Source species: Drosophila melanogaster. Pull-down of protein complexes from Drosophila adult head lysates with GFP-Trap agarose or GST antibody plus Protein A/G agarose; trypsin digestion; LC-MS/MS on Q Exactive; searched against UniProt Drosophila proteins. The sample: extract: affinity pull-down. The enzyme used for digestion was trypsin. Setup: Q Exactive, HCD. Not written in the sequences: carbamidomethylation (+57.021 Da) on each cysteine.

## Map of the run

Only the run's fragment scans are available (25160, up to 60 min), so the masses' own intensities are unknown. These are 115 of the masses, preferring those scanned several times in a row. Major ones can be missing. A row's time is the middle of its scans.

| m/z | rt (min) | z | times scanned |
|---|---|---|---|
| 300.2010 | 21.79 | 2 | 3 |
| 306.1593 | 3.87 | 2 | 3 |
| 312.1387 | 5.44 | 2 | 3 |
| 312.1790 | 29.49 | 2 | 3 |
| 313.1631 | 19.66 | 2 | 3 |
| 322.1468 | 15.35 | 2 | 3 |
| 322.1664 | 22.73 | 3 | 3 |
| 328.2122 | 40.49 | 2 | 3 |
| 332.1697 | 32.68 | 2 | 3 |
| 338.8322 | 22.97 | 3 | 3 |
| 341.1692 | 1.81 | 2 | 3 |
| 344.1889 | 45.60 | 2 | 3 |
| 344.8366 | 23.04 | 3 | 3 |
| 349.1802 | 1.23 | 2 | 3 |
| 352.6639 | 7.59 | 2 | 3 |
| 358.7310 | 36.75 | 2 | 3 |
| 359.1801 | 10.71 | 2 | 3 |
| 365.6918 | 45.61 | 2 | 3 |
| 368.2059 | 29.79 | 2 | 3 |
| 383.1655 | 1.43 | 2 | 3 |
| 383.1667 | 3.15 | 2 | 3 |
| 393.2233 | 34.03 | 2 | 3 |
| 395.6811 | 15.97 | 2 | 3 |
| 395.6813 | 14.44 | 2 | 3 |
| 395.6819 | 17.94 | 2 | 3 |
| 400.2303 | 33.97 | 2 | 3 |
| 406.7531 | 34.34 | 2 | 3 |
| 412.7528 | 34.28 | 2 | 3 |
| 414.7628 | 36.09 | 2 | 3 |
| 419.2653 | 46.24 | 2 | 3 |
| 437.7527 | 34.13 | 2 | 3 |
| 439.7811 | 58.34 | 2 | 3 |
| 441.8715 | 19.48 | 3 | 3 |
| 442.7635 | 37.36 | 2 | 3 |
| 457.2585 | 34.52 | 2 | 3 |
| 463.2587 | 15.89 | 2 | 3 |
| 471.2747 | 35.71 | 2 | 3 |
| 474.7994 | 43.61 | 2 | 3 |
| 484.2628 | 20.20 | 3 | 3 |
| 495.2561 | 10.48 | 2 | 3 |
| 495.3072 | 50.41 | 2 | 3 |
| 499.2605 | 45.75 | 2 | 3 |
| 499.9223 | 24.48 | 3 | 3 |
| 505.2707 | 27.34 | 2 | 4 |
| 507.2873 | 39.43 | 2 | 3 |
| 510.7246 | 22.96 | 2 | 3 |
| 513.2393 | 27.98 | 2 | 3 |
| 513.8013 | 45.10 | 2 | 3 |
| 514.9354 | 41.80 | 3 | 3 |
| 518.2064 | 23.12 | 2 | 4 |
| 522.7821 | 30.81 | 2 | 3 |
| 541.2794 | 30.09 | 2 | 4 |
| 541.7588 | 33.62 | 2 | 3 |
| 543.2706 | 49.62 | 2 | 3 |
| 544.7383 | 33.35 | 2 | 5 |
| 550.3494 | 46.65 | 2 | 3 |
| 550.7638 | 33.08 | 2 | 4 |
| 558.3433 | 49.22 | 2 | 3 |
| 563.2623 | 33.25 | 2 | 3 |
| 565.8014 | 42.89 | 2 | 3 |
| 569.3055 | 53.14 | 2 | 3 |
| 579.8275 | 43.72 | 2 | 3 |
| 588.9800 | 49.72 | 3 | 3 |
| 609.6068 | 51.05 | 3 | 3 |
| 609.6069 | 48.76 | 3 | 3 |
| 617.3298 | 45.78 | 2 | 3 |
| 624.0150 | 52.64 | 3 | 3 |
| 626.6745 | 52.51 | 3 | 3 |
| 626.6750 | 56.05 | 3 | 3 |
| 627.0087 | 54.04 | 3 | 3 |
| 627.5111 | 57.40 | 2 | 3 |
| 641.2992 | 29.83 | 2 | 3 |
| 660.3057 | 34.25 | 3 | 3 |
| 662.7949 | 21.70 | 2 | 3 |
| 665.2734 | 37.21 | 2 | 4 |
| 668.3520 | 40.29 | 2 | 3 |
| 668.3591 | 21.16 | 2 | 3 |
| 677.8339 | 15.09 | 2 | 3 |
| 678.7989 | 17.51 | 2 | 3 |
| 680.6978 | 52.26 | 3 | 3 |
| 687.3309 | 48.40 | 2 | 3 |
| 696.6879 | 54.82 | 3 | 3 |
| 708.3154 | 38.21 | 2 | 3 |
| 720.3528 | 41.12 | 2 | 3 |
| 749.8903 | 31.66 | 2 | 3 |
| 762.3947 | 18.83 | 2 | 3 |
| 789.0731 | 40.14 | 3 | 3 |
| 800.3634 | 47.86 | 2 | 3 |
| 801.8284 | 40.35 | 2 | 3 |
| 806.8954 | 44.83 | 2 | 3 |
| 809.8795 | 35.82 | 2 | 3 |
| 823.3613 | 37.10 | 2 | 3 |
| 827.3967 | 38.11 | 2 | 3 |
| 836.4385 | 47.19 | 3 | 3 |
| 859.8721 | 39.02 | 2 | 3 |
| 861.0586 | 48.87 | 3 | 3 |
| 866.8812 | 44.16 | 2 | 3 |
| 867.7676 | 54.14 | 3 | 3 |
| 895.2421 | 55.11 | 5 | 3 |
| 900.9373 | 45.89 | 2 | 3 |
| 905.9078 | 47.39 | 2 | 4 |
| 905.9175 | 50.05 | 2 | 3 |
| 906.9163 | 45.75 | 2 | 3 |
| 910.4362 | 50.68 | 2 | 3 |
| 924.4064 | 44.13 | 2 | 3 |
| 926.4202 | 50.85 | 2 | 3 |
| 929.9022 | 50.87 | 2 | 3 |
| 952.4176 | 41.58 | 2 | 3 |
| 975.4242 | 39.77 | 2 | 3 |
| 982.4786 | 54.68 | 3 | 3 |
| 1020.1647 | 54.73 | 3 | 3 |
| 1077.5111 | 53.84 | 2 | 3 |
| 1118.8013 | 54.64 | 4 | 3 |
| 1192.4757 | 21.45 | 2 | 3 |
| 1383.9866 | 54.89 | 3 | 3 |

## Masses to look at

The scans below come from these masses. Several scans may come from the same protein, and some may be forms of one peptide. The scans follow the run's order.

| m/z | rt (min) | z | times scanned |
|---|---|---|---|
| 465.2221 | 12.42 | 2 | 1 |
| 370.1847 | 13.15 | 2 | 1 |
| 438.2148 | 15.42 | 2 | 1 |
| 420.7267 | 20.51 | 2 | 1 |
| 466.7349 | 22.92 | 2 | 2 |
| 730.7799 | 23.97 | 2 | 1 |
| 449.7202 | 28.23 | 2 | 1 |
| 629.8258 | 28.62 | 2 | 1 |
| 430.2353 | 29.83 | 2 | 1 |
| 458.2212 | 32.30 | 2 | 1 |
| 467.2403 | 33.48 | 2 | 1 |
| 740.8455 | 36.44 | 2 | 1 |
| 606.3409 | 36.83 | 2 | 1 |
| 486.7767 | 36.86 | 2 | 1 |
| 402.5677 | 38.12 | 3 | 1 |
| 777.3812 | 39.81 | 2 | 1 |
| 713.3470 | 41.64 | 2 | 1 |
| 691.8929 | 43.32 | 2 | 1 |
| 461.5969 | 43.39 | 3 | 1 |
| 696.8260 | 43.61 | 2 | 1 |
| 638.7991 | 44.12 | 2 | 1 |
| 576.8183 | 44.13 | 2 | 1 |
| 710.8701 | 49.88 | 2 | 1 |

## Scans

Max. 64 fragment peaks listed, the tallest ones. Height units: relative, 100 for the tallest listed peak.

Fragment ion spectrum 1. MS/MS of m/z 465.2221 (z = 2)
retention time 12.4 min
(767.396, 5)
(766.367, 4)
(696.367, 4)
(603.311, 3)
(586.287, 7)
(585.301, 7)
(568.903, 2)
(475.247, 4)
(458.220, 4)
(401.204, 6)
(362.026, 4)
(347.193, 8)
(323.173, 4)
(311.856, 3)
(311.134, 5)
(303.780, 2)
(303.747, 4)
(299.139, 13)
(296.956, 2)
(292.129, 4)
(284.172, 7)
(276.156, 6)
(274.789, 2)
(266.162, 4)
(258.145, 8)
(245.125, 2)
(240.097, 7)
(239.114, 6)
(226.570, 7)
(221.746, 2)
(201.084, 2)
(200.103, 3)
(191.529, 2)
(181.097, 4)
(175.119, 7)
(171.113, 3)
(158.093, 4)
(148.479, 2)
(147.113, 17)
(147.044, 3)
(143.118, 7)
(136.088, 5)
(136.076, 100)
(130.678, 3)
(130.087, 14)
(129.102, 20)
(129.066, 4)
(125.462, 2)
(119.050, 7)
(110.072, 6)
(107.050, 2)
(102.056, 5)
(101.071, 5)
Rank 1: YYQQAEK
Assignment confidence: high
Next best: -
From: Xaa-Pro aminopeptidase ApepP (ApepP, Q9VJG0)
Annotated peaks:
147.113: y1+
276.156: y2+
347.193: y3+
475.247: y4+
603.311: y5+
766.367: y6+
129.102: y1-H2O+
130.087: y1-NH3+
258.145: y2-H2O+
458.220: y4-NH3+
585.301: y5-H2O+
586.287: y5-NH3+
299.139: a2+
200.103: internal-QA
292.129: internal-YQ
101.071: imm Q
102.056: imm E
136.076: imm Y

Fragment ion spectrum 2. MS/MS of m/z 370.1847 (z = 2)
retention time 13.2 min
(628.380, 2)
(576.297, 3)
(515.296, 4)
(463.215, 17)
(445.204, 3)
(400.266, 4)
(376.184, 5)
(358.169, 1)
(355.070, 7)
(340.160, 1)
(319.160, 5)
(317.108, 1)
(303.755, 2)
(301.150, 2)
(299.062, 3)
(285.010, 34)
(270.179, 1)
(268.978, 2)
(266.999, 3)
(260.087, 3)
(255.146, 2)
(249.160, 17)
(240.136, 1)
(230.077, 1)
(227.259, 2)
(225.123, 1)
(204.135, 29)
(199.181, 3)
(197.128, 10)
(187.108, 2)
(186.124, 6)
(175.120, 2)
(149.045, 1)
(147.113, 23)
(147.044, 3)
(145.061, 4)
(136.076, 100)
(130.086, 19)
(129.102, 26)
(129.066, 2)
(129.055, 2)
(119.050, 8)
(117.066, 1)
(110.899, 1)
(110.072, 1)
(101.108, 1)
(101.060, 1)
Rank 1: YLSGDGK
Assignment confidence: high
Next best: -
From: Cuticular protein 100A (Cpr100A, Q9VA32)
Annotated peaks:
147.113: y1+
204.135: y2+
319.160: y3+
376.184: y4+
463.215: y5+
576.297: y6+
129.102: y1-H2O+
130.086: y1-NH3+
186.124: y2-H2O+
187.108: y2-NH3+
301.150: y3-H2O+
358.169: y4-H2O+
445.204: y5-H2O+
249.160: a2+
117.066: internal-SG-CO
145.061: internal-SG
230.077: internal-GDG
260.087: internal-SGD
317.108: internal-SGDG
101.108: imm K
136.076: imm Y

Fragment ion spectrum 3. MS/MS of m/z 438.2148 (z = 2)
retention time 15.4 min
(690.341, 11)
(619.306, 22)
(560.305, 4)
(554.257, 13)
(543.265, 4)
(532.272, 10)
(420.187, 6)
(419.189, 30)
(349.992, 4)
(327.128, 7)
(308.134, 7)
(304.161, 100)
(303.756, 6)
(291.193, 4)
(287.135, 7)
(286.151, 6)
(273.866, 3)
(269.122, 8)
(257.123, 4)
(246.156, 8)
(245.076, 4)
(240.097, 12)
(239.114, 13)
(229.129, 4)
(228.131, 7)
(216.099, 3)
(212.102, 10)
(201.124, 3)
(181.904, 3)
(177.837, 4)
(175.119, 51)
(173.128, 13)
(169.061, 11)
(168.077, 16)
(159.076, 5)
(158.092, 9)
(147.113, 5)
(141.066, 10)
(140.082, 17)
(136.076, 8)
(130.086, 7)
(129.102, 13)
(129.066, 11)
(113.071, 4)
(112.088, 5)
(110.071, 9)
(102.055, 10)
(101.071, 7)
Rank 1: QGASLDER
Assignment confidence: high
Next best: -
From: Fat-body protein 1 (Fbp1, Q04691)
Annotated peaks:
175.119: y1+
304.161: y2+
419.189: y3+
532.272: y4+
619.306: y5+
690.341: y6+
257.123: b3+
286.151: y2-H2O+
287.135: y2-NH3+
168.077: b2-H2O+
169.061: b2-NH3+
239.114: b3-H2O+
240.097: b3-NH3+
327.128: b4-NH3+
554.257: b6-H2O+
101.071: a1+
158.092: a2+
229.129: a3+
129.066: internal-GA
141.066: internal-AS-H2O
159.076: internal-AS
173.128: internal-SL-CO
201.124: internal-SL
216.099: internal-GAS
245.076: internal-DE
102.055: imm E
112.088: imm R-NH3

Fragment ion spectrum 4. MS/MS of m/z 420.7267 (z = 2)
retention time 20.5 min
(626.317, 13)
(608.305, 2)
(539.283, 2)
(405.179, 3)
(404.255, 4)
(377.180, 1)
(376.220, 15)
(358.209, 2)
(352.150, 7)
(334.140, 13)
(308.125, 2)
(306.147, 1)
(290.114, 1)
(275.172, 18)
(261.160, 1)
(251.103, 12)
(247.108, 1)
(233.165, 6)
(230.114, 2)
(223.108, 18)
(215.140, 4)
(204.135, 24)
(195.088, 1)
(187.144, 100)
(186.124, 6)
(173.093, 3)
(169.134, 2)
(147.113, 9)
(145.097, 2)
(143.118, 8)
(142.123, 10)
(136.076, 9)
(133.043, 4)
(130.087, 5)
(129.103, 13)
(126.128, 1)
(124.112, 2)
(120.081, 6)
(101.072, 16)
Rank 1: TISYTAGK
Assignment confidence: high
Next best: -
From: Cuticular protein 100A (Cpr100A, Q9VA32)
Annotated peaks:
147.113: y1+
204.135: y2+
275.172: y3+
376.220: y4+
539.283: y5+
626.317: y6+
215.140: b2+
129.103: y1-H2O+
130.087: y1-NH3+
186.124: y2-H2O+
358.209: y4-H2O+
608.305: y6-H2O+
187.144: a2+
145.097: internal-TA-CO
173.093: internal-TA
223.108: internal-SY-CO
230.114: internal-TAG
251.103: internal-SY
334.140: internal-SYT-H2O
352.150: internal-SYT
136.076: imm Y

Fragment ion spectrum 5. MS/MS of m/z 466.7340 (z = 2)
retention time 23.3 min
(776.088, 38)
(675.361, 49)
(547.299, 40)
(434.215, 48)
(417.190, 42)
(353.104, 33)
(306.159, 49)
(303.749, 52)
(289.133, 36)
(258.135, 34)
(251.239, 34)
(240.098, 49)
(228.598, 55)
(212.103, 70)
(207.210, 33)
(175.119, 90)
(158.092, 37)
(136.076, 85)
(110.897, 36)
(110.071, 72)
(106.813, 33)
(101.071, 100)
Rank 1: QEQLQMR
Assignment confidence: high
Next best: -
From: Fat-body protein 1 (Fbp1, Q04691)
Annotated peaks:
175.119: y1+
306.159: y2+
434.215: y3+
547.299: y4+
675.361: y5+
158.092: y1-NH3+
289.133: y2-NH3+
417.190: y3-NH3+
240.098: b2-H2O+
101.071: a1+

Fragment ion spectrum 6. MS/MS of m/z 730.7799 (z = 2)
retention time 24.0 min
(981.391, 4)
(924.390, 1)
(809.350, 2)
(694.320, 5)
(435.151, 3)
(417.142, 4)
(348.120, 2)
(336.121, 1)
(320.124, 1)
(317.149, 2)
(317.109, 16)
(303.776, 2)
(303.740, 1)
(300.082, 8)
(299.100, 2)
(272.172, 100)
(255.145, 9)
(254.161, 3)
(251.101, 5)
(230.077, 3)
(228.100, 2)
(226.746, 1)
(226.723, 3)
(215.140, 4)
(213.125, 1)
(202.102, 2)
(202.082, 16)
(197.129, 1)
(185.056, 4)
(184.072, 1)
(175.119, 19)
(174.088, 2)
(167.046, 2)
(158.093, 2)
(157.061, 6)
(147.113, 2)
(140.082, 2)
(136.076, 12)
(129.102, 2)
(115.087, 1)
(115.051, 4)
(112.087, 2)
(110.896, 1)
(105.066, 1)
Rank 1: SNDYGDDGSYDPR
Assignment confidence: high
Next best: -
From: Cuticular protein 100A (Cpr100A, Q9VA32)
Annotated peaks:
175.119: y1+
272.172: y2+
694.320: y6+
809.350: y7+
981.391: y9+
202.082: b2+
317.109: b3+
158.093: y1-NH3+
254.161: y2-H2O+
255.145: y2-NH3+
184.072: b2-H2O+
185.056: b2-NH3+
299.100: b3-H2O+
300.082: b3-NH3+
174.088: a2+
230.077: internal-ND
251.101: internal-SY
336.121: internal-DYG
112.087: imm R-NH3
136.076: imm Y

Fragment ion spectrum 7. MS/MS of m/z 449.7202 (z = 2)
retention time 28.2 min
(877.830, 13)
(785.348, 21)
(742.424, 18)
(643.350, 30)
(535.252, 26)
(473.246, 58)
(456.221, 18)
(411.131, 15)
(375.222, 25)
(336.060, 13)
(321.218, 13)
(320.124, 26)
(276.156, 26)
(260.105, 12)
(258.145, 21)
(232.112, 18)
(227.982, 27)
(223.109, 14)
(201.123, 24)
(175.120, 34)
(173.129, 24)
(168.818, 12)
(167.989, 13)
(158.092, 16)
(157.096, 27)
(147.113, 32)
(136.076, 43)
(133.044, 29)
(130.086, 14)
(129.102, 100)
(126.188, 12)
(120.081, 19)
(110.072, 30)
Rank 1: LSYCVEK
Assignment confidence: high
Next best: -
From: 1-phosphatidylinositol 4,5-bisphosphate phosphodiesterase (norpA, P13217)
Annotated peaks:
147.113: y1+
276.156: y2+
375.222: y3+
535.252: y4+
785.348: y6+
201.123: b2+
129.102: y1-H2O+
130.086: y1-NH3+
258.145: y2-H2O+
173.129: a2+
411.131: internal-SYC
133.044: imm C(cam)
136.076: imm Y

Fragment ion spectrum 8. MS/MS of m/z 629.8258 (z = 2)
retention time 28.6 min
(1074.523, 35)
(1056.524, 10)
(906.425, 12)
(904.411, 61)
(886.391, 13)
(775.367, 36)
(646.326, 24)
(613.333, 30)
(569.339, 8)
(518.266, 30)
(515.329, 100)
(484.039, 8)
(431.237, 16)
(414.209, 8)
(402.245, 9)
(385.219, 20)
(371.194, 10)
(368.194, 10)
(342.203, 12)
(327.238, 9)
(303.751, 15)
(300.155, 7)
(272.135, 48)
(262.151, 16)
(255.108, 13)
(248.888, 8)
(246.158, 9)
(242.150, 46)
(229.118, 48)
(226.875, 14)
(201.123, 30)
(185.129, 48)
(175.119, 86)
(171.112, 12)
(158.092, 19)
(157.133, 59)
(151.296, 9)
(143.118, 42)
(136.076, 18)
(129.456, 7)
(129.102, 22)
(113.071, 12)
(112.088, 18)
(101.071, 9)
Rank 1: ALGIEEQSGGAAR
Assignment confidence: high
Next best: -
From: 1-phosphatidylinositol 4,5-bisphosphate phosphodiesterase (norpA, P13217)
Annotated peaks:
175.119: y1+
246.158: y2+
431.237: y5+
518.266: y6+
646.326: y7+
775.367: y8+
904.411: y9+
1074.523: y11+
185.129: b2+
242.150: b3+
158.092: y1-NH3+
414.209: y5-NH3+
886.391: y9-H2O+
157.133: a2+
143.118: internal-LG-CO
171.112: internal-LG
300.155: internal-GIE
101.071: imm Q
112.088: imm R-NH3

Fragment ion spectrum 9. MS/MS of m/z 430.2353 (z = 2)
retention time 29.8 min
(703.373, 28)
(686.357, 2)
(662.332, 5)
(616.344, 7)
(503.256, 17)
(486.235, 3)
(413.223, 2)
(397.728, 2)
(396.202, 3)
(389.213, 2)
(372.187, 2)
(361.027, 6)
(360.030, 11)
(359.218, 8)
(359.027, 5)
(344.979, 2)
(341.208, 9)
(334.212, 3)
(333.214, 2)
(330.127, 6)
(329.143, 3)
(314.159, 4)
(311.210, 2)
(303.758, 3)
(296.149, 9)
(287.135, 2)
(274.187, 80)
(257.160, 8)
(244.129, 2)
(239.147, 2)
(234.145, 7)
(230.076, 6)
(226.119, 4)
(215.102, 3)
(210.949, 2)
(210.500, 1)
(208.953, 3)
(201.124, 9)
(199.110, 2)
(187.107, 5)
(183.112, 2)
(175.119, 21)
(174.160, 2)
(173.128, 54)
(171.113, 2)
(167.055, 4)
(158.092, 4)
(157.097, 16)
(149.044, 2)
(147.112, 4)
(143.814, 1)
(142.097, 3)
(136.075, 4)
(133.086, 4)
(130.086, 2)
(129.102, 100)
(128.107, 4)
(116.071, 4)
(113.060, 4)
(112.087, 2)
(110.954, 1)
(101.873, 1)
Rank 1: GVSINDVR
Assignment confidence: high
Next best: -
From: Fat-body protein 1 (Fbp1, Q04691)
Annotated peaks:
175.119: y1+
274.187: y2+
389.213: y3+
503.256: y4+
616.344: y5+
703.373: y6+
157.097: b2+
244.129: b3+
158.092: y1-NH3+
257.160: y2-NH3+
372.187: y3-NH3+
486.235: y4-NH3+
226.119: b3-H2O+
129.102: a2+
173.128: internal-SI-CO
183.112: internal-SI-H2O
187.107: internal-VS
201.124: internal-SI
215.102: internal-DV
230.076: internal-ND
329.143: internal-NDV
112.087: imm R-NH3

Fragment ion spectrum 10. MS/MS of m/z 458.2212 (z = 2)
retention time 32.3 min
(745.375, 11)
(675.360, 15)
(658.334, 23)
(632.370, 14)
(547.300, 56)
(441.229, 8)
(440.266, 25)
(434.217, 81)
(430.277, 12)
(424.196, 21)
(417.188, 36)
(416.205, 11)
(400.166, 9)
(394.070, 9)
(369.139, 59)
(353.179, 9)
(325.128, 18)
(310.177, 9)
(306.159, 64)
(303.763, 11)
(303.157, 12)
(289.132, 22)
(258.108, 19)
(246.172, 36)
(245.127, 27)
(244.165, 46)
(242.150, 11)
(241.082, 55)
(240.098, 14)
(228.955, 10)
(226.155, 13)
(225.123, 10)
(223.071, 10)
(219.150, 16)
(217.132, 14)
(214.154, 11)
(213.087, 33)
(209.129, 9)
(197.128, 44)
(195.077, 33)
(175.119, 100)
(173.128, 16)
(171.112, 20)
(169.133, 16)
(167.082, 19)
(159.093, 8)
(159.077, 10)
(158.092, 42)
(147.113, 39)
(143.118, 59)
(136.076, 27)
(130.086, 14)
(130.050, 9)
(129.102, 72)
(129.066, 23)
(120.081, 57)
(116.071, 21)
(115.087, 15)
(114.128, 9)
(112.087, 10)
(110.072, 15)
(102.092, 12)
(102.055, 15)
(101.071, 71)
Compared with scan 5, this peptide measures about 17.03 Da lighter. Recurring here: that scan's y1+, y2+, y3+, y4+ and y5+.
Rank 1: (pyro)-QEQLQMR
Assignment confidence: high
Next best: -
From: Fat-body protein 1 (Fbp1, Q04691)
Annotated peaks:
175.119: y1+
306.159: y2+
434.217: y3+
547.300: y4+
675.360: y5+
241.082: b2+
369.139: b3+
158.092: y1-NH3+
289.132: y2-NH3+
416.205: y3-H2O+
417.188: y3-NH3+
658.334: y5-NH3+
223.071: b2-H2O+
213.087: a2+
101.071: imm Q
102.055: imm E
112.087: imm R-NH3

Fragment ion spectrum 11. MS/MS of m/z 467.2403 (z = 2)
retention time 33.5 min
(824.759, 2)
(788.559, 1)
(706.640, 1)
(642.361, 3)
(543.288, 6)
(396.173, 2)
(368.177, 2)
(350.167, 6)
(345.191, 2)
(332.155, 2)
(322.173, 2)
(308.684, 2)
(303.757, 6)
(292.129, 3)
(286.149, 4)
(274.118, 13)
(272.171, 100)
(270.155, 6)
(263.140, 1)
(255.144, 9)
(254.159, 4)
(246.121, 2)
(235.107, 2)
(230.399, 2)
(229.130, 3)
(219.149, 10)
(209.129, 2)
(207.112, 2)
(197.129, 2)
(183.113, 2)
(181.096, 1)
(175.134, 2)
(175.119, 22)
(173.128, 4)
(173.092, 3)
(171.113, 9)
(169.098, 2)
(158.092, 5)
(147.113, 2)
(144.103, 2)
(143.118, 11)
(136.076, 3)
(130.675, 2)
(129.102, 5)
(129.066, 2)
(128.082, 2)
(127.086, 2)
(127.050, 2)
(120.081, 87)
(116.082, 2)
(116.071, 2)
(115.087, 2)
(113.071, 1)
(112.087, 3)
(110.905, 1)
Rank 1: GSFVGVDPR
Assignment confidence: very low
Next best: -
From: Xaa-Pro aminopeptidase ApepP (ApepP, Q9VJG0), if the peptide is right
Annotated peaks:
175.119: y1+
272.171: y2+
543.288: y5+
642.361: y6+
292.129: b3+
158.092: y1-NH3+
254.159: y2-H2O+
255.144: y2-NH3+
263.140: y5-H2O++
127.050: b2-H2O+
274.118: b3-H2O+
207.112: internal-SF-CO
235.107: internal-SF
112.087: imm R-NH3
120.081: imm F

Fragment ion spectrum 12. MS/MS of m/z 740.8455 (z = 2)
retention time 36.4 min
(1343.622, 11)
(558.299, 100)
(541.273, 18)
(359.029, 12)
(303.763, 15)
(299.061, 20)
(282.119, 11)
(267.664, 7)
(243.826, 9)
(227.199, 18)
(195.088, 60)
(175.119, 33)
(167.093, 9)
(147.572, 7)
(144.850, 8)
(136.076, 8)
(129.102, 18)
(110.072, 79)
Rank 1: HGSYSYLDPTGQR
Assignment confidence: fairly high
Next best: -
From: Cuticular protein 100A (Cpr100A, Q9VA32)
Annotated peaks:
175.119: y1+
558.299: y5+
1343.622: y12+
195.088: b2+
282.119: b3+
541.273: y5-NH3+
167.093: a2+
110.072: imm H
136.076: imm Y

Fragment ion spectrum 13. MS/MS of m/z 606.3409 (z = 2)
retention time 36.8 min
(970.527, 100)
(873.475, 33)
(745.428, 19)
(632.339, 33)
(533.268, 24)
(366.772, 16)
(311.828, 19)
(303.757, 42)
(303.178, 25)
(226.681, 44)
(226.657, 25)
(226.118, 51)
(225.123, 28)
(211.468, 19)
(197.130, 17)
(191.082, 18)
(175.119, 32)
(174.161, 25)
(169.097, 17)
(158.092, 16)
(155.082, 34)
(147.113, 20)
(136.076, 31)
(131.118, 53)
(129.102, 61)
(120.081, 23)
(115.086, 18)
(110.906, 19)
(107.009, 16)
Rank 1: LQPGALVTEGAR
Assignment confidence: high
Next best: -
From: Probable isoaspartyl peptidase/L-asparaginase CG7860 (CG7860, Q9VXT7)
Annotated peaks:
175.119: y1+
303.178: y3+
533.268: y5+
632.339: y6+
745.428: y7+
873.475: y9+
970.527: y10+
158.092: y1-NH3+
225.123: b2-NH3+
226.118: internal-PGA

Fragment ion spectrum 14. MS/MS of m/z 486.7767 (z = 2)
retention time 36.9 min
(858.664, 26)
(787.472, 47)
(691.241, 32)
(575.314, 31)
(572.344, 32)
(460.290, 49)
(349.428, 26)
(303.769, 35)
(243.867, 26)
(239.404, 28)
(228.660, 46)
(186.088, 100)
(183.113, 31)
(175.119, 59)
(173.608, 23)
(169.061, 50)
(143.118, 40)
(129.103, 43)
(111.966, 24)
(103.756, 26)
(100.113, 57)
Rank 1: GQVLDTLAR
Assignment confidence: high
Next best: -
From: Xaa-Pro aminopeptidase ApepP (ApepP, Q9VJG0)
Annotated peaks:
175.119: y1+
460.290: y4+
575.314: y5+
787.472: y7+
186.088: b2+
169.061: b2-NH3+

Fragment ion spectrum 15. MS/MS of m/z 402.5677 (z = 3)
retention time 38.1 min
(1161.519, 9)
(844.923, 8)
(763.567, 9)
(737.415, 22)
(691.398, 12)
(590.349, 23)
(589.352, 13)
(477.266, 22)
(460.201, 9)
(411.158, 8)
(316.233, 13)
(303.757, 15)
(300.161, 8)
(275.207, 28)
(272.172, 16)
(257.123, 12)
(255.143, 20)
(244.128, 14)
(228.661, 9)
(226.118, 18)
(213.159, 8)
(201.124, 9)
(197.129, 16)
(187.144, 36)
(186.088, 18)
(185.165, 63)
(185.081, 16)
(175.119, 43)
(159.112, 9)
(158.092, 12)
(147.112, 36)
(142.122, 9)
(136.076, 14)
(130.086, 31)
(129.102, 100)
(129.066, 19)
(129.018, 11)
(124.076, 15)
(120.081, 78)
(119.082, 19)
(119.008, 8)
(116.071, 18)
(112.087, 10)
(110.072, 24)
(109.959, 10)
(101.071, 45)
Rank 1: VIAGQFLSDKK
Assignment confidence: fairly high
Next best: -
From: 1-phosphatidylinositol 4,5-bisphosphate phosphodiesterase (norpA, P13217)
Annotated peaks:
147.112: y1+
275.207: y2+
477.266: y4+
590.349: y5+
737.415: y6+
213.159: b2+
129.102: y1-H2O+
130.086: y1-NH3+
185.165: a2+
257.123: internal-AGQ
101.071: imm Q
120.081: imm F

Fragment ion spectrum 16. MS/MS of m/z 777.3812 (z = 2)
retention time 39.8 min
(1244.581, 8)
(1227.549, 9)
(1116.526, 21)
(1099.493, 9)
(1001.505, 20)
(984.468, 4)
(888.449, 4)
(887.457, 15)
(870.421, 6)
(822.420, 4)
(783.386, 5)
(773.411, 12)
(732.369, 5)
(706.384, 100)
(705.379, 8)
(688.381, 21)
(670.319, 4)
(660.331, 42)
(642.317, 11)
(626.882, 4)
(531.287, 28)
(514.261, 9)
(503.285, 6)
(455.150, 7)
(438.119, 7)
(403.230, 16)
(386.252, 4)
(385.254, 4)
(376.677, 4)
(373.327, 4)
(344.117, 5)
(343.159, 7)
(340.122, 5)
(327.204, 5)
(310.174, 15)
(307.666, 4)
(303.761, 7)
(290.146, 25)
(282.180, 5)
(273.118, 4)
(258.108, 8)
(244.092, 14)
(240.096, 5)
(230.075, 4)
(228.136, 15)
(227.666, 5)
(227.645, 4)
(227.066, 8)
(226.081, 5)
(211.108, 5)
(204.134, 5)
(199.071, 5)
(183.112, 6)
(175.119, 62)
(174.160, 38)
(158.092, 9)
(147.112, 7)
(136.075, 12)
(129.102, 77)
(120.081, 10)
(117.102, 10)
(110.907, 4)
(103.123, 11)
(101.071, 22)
Rank 1: (pyro)-QVVQDNNIEQIDR
Assignment confidence: high
Next best: -
From: Fat-body protein 1 (Fbp1, Q04691)
Annotated peaks:
175.119: y1+
290.146: y2+
403.230: y3+
531.287: y4+
660.331: y5+
773.411: y6+
887.457: y7+
1001.505: y8+
1116.526: y9+
1244.581: y10+
211.108: b2+
310.174: b3+
158.092: y1-NH3+
273.118: y2-NH3+
514.261: y4-NH3+
642.317: y5-H2O+
984.468: y8-NH3+
1099.493: y9-NH3+
1227.549: y10-NH3+
183.112: a2+
282.180: a3+
228.136: internal-VQ
230.075: internal-DN
240.096: internal-EQ-H2O
244.092: internal-QD
258.108: internal-EQ
327.204: internal-VVQ
343.159: internal-VQD
344.117: internal-DNN
101.071: imm Q

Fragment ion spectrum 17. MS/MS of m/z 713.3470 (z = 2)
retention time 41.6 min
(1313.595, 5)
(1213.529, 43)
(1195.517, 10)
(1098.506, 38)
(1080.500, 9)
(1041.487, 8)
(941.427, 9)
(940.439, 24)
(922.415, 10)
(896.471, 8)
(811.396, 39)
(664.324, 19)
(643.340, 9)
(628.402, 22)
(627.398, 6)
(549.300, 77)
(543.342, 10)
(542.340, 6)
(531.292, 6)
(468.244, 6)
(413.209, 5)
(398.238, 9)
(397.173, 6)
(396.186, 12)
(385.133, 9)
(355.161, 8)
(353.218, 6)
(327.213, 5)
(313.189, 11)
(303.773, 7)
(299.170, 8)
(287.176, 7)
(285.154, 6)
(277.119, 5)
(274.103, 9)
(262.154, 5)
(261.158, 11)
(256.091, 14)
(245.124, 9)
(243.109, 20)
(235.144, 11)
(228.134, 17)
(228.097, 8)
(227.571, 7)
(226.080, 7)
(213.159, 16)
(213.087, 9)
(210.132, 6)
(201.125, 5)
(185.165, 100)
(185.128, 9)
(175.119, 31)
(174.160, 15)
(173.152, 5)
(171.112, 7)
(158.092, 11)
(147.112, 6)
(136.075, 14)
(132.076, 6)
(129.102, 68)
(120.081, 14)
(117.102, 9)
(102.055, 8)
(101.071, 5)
Rank 1: LVDGTEFDSSLSR
Assignment confidence: high
Next best: -
From: FK506-binding protein 59 (Fkbp59, Q9VL78)
Annotated peaks:
175.119: y1+
262.154: y2+
549.300: y5+
664.324: y6+
811.396: y7+
940.439: y8+
1041.487: y9+
1098.506: y10+
1213.529: y11+
213.159: b2+
158.092: y1-NH3+
245.124: y2-NH3+
531.292: y5-H2O+
1080.500: y10-H2O+
1195.517: y11-H2O+
468.244: b5-H2O+
185.165: a2+
201.125: internal-SL
256.091: internal-DGT-H2O
274.103: internal-DGT
277.119: internal-EF
102.055: imm E
120.081: imm F

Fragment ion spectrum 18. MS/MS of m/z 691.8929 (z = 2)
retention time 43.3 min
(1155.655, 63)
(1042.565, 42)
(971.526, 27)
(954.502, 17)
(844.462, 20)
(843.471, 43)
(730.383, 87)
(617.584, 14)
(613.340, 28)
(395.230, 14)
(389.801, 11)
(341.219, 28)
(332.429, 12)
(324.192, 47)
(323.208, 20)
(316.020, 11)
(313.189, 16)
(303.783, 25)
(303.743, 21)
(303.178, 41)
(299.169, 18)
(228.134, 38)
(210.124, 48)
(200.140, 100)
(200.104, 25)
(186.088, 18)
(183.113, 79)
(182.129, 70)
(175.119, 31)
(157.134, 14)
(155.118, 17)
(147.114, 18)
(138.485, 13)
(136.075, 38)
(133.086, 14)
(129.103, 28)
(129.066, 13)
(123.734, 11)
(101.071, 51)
Rank 1: QVLAQIGQIEQR
Assignment confidence: high
Next best: -
From: Fat-body protein 1 (Fbp1, Q04691)
Annotated peaks:
175.119: y1+
303.178: y2+
730.383: y6+
843.471: y7+
971.526: y8+
1042.565: y9+
1155.655: y10+
228.134: b2+
341.219: b3+
954.502: y8-NH3+
210.124: b2-H2O+
323.208: b3-H2O+
324.192: b3-NH3+
395.230: b4-NH3+
101.071: a1+
200.140: a2+
186.088: internal-GQ
200.104: internal-AQ
299.169: internal-QIG
313.189: internal-LAQ

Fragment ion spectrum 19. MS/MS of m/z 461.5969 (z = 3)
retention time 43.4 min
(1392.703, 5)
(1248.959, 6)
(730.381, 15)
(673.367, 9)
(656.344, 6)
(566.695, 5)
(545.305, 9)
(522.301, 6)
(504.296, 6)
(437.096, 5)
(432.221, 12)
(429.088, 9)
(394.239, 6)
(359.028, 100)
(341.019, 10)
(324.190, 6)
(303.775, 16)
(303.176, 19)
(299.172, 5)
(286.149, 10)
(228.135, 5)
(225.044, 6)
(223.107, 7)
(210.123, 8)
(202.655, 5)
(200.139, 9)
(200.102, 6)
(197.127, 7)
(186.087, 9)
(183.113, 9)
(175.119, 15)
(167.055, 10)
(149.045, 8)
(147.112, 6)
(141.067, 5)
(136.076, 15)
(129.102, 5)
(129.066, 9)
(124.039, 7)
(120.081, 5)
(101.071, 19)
The same neutral mass as scan 18, in a different charge state and at about the same time. The peaks in common include scan 18's b2+, y1+, y2+ and y6+.
Rank 1: QVLAQIGQIEQR
Assignment confidence: high
Next best: -
From: Fat-body protein 1 (Fbp1, Q04691)
Annotated peaks:
175.119: y1+
303.176: y2+
432.221: y3+
545.305: y4+
673.367: y5+
730.381: y6+
228.135: b2+
286.149: y2-NH3+
656.344: y5-NH3+
210.123: b2-H2O+
324.190: b3-NH3+
394.239: b4-H2O+
522.301: b5-H2O+
101.071: a1+
200.139: a2+
299.172: internal-QIG

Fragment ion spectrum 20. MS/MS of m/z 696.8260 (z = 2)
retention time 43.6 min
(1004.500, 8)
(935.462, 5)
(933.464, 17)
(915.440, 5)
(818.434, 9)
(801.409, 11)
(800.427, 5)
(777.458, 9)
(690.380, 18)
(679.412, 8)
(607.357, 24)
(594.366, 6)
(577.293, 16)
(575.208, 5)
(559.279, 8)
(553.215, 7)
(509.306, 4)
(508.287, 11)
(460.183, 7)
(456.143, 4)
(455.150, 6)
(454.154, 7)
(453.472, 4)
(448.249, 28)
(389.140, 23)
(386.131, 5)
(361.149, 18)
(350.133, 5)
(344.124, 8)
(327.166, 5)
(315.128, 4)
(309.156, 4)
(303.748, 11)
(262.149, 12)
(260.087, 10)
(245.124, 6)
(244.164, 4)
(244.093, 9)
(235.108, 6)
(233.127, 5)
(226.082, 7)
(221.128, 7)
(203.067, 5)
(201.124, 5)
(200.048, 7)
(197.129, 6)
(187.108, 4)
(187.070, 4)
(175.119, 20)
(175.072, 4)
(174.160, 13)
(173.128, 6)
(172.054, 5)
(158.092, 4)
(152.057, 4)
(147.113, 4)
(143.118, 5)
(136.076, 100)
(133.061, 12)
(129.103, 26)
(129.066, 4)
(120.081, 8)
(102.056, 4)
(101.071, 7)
Rank 1: (pyro)-QNYADQLESVSR
Assignment confidence: high
Next best: -
From: Fat-body protein 1 (Fbp1, Q04691)
Annotated peaks:
175.119: y1+
262.149: y2+
448.249: y4+
577.293: y5+
690.380: y6+
818.434: y7+
933.464: y8+
1004.500: y9+
226.082: b2+
389.140: b3+
460.183: b4+
575.208: b5+
158.092: y1-NH3+
245.124: y2-NH3+
559.279: y5-H2O+
800.427: y7-H2O+
801.409: y7-NH3+
361.149: a3+
187.070: internal-AD
187.108: internal-SV
235.108: internal-YA
244.093: internal-DQ
315.128: internal-ADQ
350.133: internal-YAD
101.071: imm Q
102.056: imm E
136.076: imm Y

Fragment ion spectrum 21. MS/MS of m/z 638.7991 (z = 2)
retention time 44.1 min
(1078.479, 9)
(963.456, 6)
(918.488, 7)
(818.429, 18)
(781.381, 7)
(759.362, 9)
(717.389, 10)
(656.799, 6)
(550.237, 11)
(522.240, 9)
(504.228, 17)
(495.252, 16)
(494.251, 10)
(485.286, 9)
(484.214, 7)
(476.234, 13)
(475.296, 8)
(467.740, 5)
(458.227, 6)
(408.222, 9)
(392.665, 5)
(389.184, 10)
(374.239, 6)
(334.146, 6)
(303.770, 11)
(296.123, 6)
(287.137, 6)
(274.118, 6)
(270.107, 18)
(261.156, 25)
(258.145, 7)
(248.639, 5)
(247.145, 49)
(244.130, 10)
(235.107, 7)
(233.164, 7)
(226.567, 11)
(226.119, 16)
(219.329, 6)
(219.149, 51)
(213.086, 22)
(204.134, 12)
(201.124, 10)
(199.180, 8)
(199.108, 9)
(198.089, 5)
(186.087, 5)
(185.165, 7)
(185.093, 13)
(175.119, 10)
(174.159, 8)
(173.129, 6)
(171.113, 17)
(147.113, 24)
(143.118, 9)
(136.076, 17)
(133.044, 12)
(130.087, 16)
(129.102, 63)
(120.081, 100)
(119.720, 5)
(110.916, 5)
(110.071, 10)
Rank 1: TPDGFTYSFNK
Assignment confidence: high
Next best: -
From: Cuticular protein 100A (Cpr100A, Q9VA32)
Annotated peaks:
147.113: y1+
261.156: y2+
408.222: y3+
495.252: y4+
759.362: y6+
963.456: y8+
1078.479: y9+
199.108: b2+
129.102: y1-H2O+
130.087: y1-NH3+
244.130: y2-NH3+
296.123: b3-H2O+
171.113: a2+
270.107: internal-PDG
120.081: imm F
136.076: imm Y

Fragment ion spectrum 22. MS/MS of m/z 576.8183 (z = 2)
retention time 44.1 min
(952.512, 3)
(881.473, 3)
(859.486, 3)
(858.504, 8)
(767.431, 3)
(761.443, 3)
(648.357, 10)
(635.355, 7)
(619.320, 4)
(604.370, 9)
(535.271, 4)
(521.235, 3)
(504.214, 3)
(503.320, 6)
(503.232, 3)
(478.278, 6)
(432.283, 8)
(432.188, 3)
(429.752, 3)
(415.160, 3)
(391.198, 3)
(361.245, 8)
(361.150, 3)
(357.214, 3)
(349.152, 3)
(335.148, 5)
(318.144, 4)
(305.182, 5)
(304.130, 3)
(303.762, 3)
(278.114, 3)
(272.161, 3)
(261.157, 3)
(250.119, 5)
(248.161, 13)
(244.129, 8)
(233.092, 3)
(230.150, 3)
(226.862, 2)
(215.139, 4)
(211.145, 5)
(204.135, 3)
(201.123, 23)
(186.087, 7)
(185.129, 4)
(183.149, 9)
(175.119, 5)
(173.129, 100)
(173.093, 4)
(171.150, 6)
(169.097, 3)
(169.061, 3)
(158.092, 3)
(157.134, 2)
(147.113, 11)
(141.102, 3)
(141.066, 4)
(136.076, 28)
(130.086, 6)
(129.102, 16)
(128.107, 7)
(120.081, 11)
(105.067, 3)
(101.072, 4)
Rank 1: SIANYTAALTK
Assignment confidence: high
Next best: -
From: Straightjacket, isoform C (stj, A0A0B4K866)
Annotated peaks:
147.113: y1+
248.161: y2+
361.245: y3+
432.283: y4+
503.320: y5+
604.370: y6+
767.431: y7+
881.473: y8+
952.512: y9+
201.123: b2+
272.161: b3+
129.102: y1-H2O+
130.086: y1-NH3+
230.150: y2-H2O+
173.129: a2+
157.134: internal-IA-CO
158.092: internal-AN-CO
173.093: internal-TA
185.129: internal-IA
186.087: internal-AN
215.139: internal-LT
244.129: internal-TAA
250.119: internal-NY-CO
278.114: internal-NY
349.152: internal-ANY
357.214: internal-TAAL
136.076: imm Y
Likely also present: VVPPILTETGK [z=2] - y2+ 204.135, y3+ 305.182, y5+ 535.271, y6+ 648.357, y7+ 761.443

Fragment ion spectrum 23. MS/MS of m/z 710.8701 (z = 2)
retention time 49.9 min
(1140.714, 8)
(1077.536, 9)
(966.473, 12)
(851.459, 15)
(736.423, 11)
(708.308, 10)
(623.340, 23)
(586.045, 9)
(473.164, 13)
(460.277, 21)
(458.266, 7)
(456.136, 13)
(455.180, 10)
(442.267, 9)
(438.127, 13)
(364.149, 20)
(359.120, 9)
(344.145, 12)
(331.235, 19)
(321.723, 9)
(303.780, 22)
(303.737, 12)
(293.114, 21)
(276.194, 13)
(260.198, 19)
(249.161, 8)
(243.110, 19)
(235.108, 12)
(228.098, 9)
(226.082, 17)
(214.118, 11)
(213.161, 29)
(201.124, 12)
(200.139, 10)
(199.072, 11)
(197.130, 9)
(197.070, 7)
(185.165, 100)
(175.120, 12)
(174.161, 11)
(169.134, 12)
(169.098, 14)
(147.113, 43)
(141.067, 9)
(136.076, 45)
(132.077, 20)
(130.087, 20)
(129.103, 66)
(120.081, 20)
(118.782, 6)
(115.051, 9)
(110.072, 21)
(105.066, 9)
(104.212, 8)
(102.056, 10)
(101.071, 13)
Rank 1: IVNQDDLYEALK
Assignment confidence: high
Next best: -
From: Glyoxylate reductase/hydroxypyruvate reductase (CG9331-RA, C6TP73)
Annotated peaks:
147.113: y1+
260.198: y2+
331.235: y3+
460.277: y4+
623.340: y5+
736.423: y6+
851.459: y7+
966.473: y8+
213.161: b2+
129.103: y1-H2O+
130.087: y1-NH3+
442.267: y4-H2O+
185.165: a2+
344.145: internal-DDL
359.120: internal-QDD
364.149: internal-YEA
473.164: internal-NQDD
101.071: imm Q
102.056: imm E
136.076: imm Y

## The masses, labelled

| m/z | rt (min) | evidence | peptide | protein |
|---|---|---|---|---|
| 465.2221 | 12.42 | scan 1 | YYQQAEK | ApepP |
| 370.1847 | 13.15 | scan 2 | YLSGDGK | Cpr100A |
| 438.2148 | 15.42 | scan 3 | QGASLDER | Fbp1 |
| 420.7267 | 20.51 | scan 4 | TISYTAGK | Cpr100A |
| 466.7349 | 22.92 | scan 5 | QEQLQMR | Fbp1 |
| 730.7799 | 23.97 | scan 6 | SNDYGDDGSYDPR | Cpr100A |
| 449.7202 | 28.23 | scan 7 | LSYCVEK | norpA |
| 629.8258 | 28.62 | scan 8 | ALGIEEQSGGAAR | norpA |
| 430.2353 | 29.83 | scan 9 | GVSINDVR | Fbp1 |
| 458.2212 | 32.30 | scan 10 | (pyro)-QEQLQMR | Fbp1 |
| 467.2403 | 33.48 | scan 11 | GSFVGVDPR (only a guess) | ApepP, if the peptide is right |
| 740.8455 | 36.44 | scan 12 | HGSYSYLDPTGQR | Cpr100A |
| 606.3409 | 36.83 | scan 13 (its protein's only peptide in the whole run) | LQPGALVTEGAR | CG7860 (rests on one peptide) |
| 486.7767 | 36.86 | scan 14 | GQVLDTLAR | ApepP |
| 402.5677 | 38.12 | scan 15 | VIAGQFLSDKK | norpA |
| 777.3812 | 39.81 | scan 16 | (pyro)-QVVQDNNIEQIDR | Fbp1 |
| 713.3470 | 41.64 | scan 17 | LVDGTEFDSSLSR | Fkbp59 |
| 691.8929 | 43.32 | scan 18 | QVLAQIGQIEQR | Fbp1 |
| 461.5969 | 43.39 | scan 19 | QVLAQIGQIEQR | Fbp1 |
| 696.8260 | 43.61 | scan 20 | (pyro)-QNYADQLESVSR | Fbp1 |
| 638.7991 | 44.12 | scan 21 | TPDGFTYSFNK | Cpr100A |
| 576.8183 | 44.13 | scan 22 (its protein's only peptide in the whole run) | SIANYTAALTK | stj (rests on one peptide) |
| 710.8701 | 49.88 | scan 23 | IVNQDDLYEALK | Glyoxylate reductase/hydroxypyruvate reductase (C6TP73) |

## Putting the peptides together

- Scans 1 and 14: 2 peptides of Xaa-Pro aminopeptidase ApepP (ApepP, Q9VJG0). These scans cover residues 78-84 and 458-466 of its 613 residues. Scan 11 may belong here too.
- Scans 2, 4, 6, 12 and 21: 5 peptides of Cuticular protein 100A (Cpr100A, Q9VA32). These scans cover residues 34-40, 64-76, 78-85, 135-147 and 230-240 of its 241 residues.
- Scans 3, 5, 9, 10, 16, 18, 19 and 20: 6 peptides of Fat-body protein 1 (Fbp1, Q04691). These scans cover residues 482-493, 674-685, 735-747, 783-797 and 869-876 of its 1029 residues.
- Scans 7, 8 and 15: 3 peptides of 1-phosphatidylinositol 4,5-bisphosphate phosphodiesterase (norpA, P13217). These scans cover residues 160-166, 692-702 and 839-851 of its 1095 residues.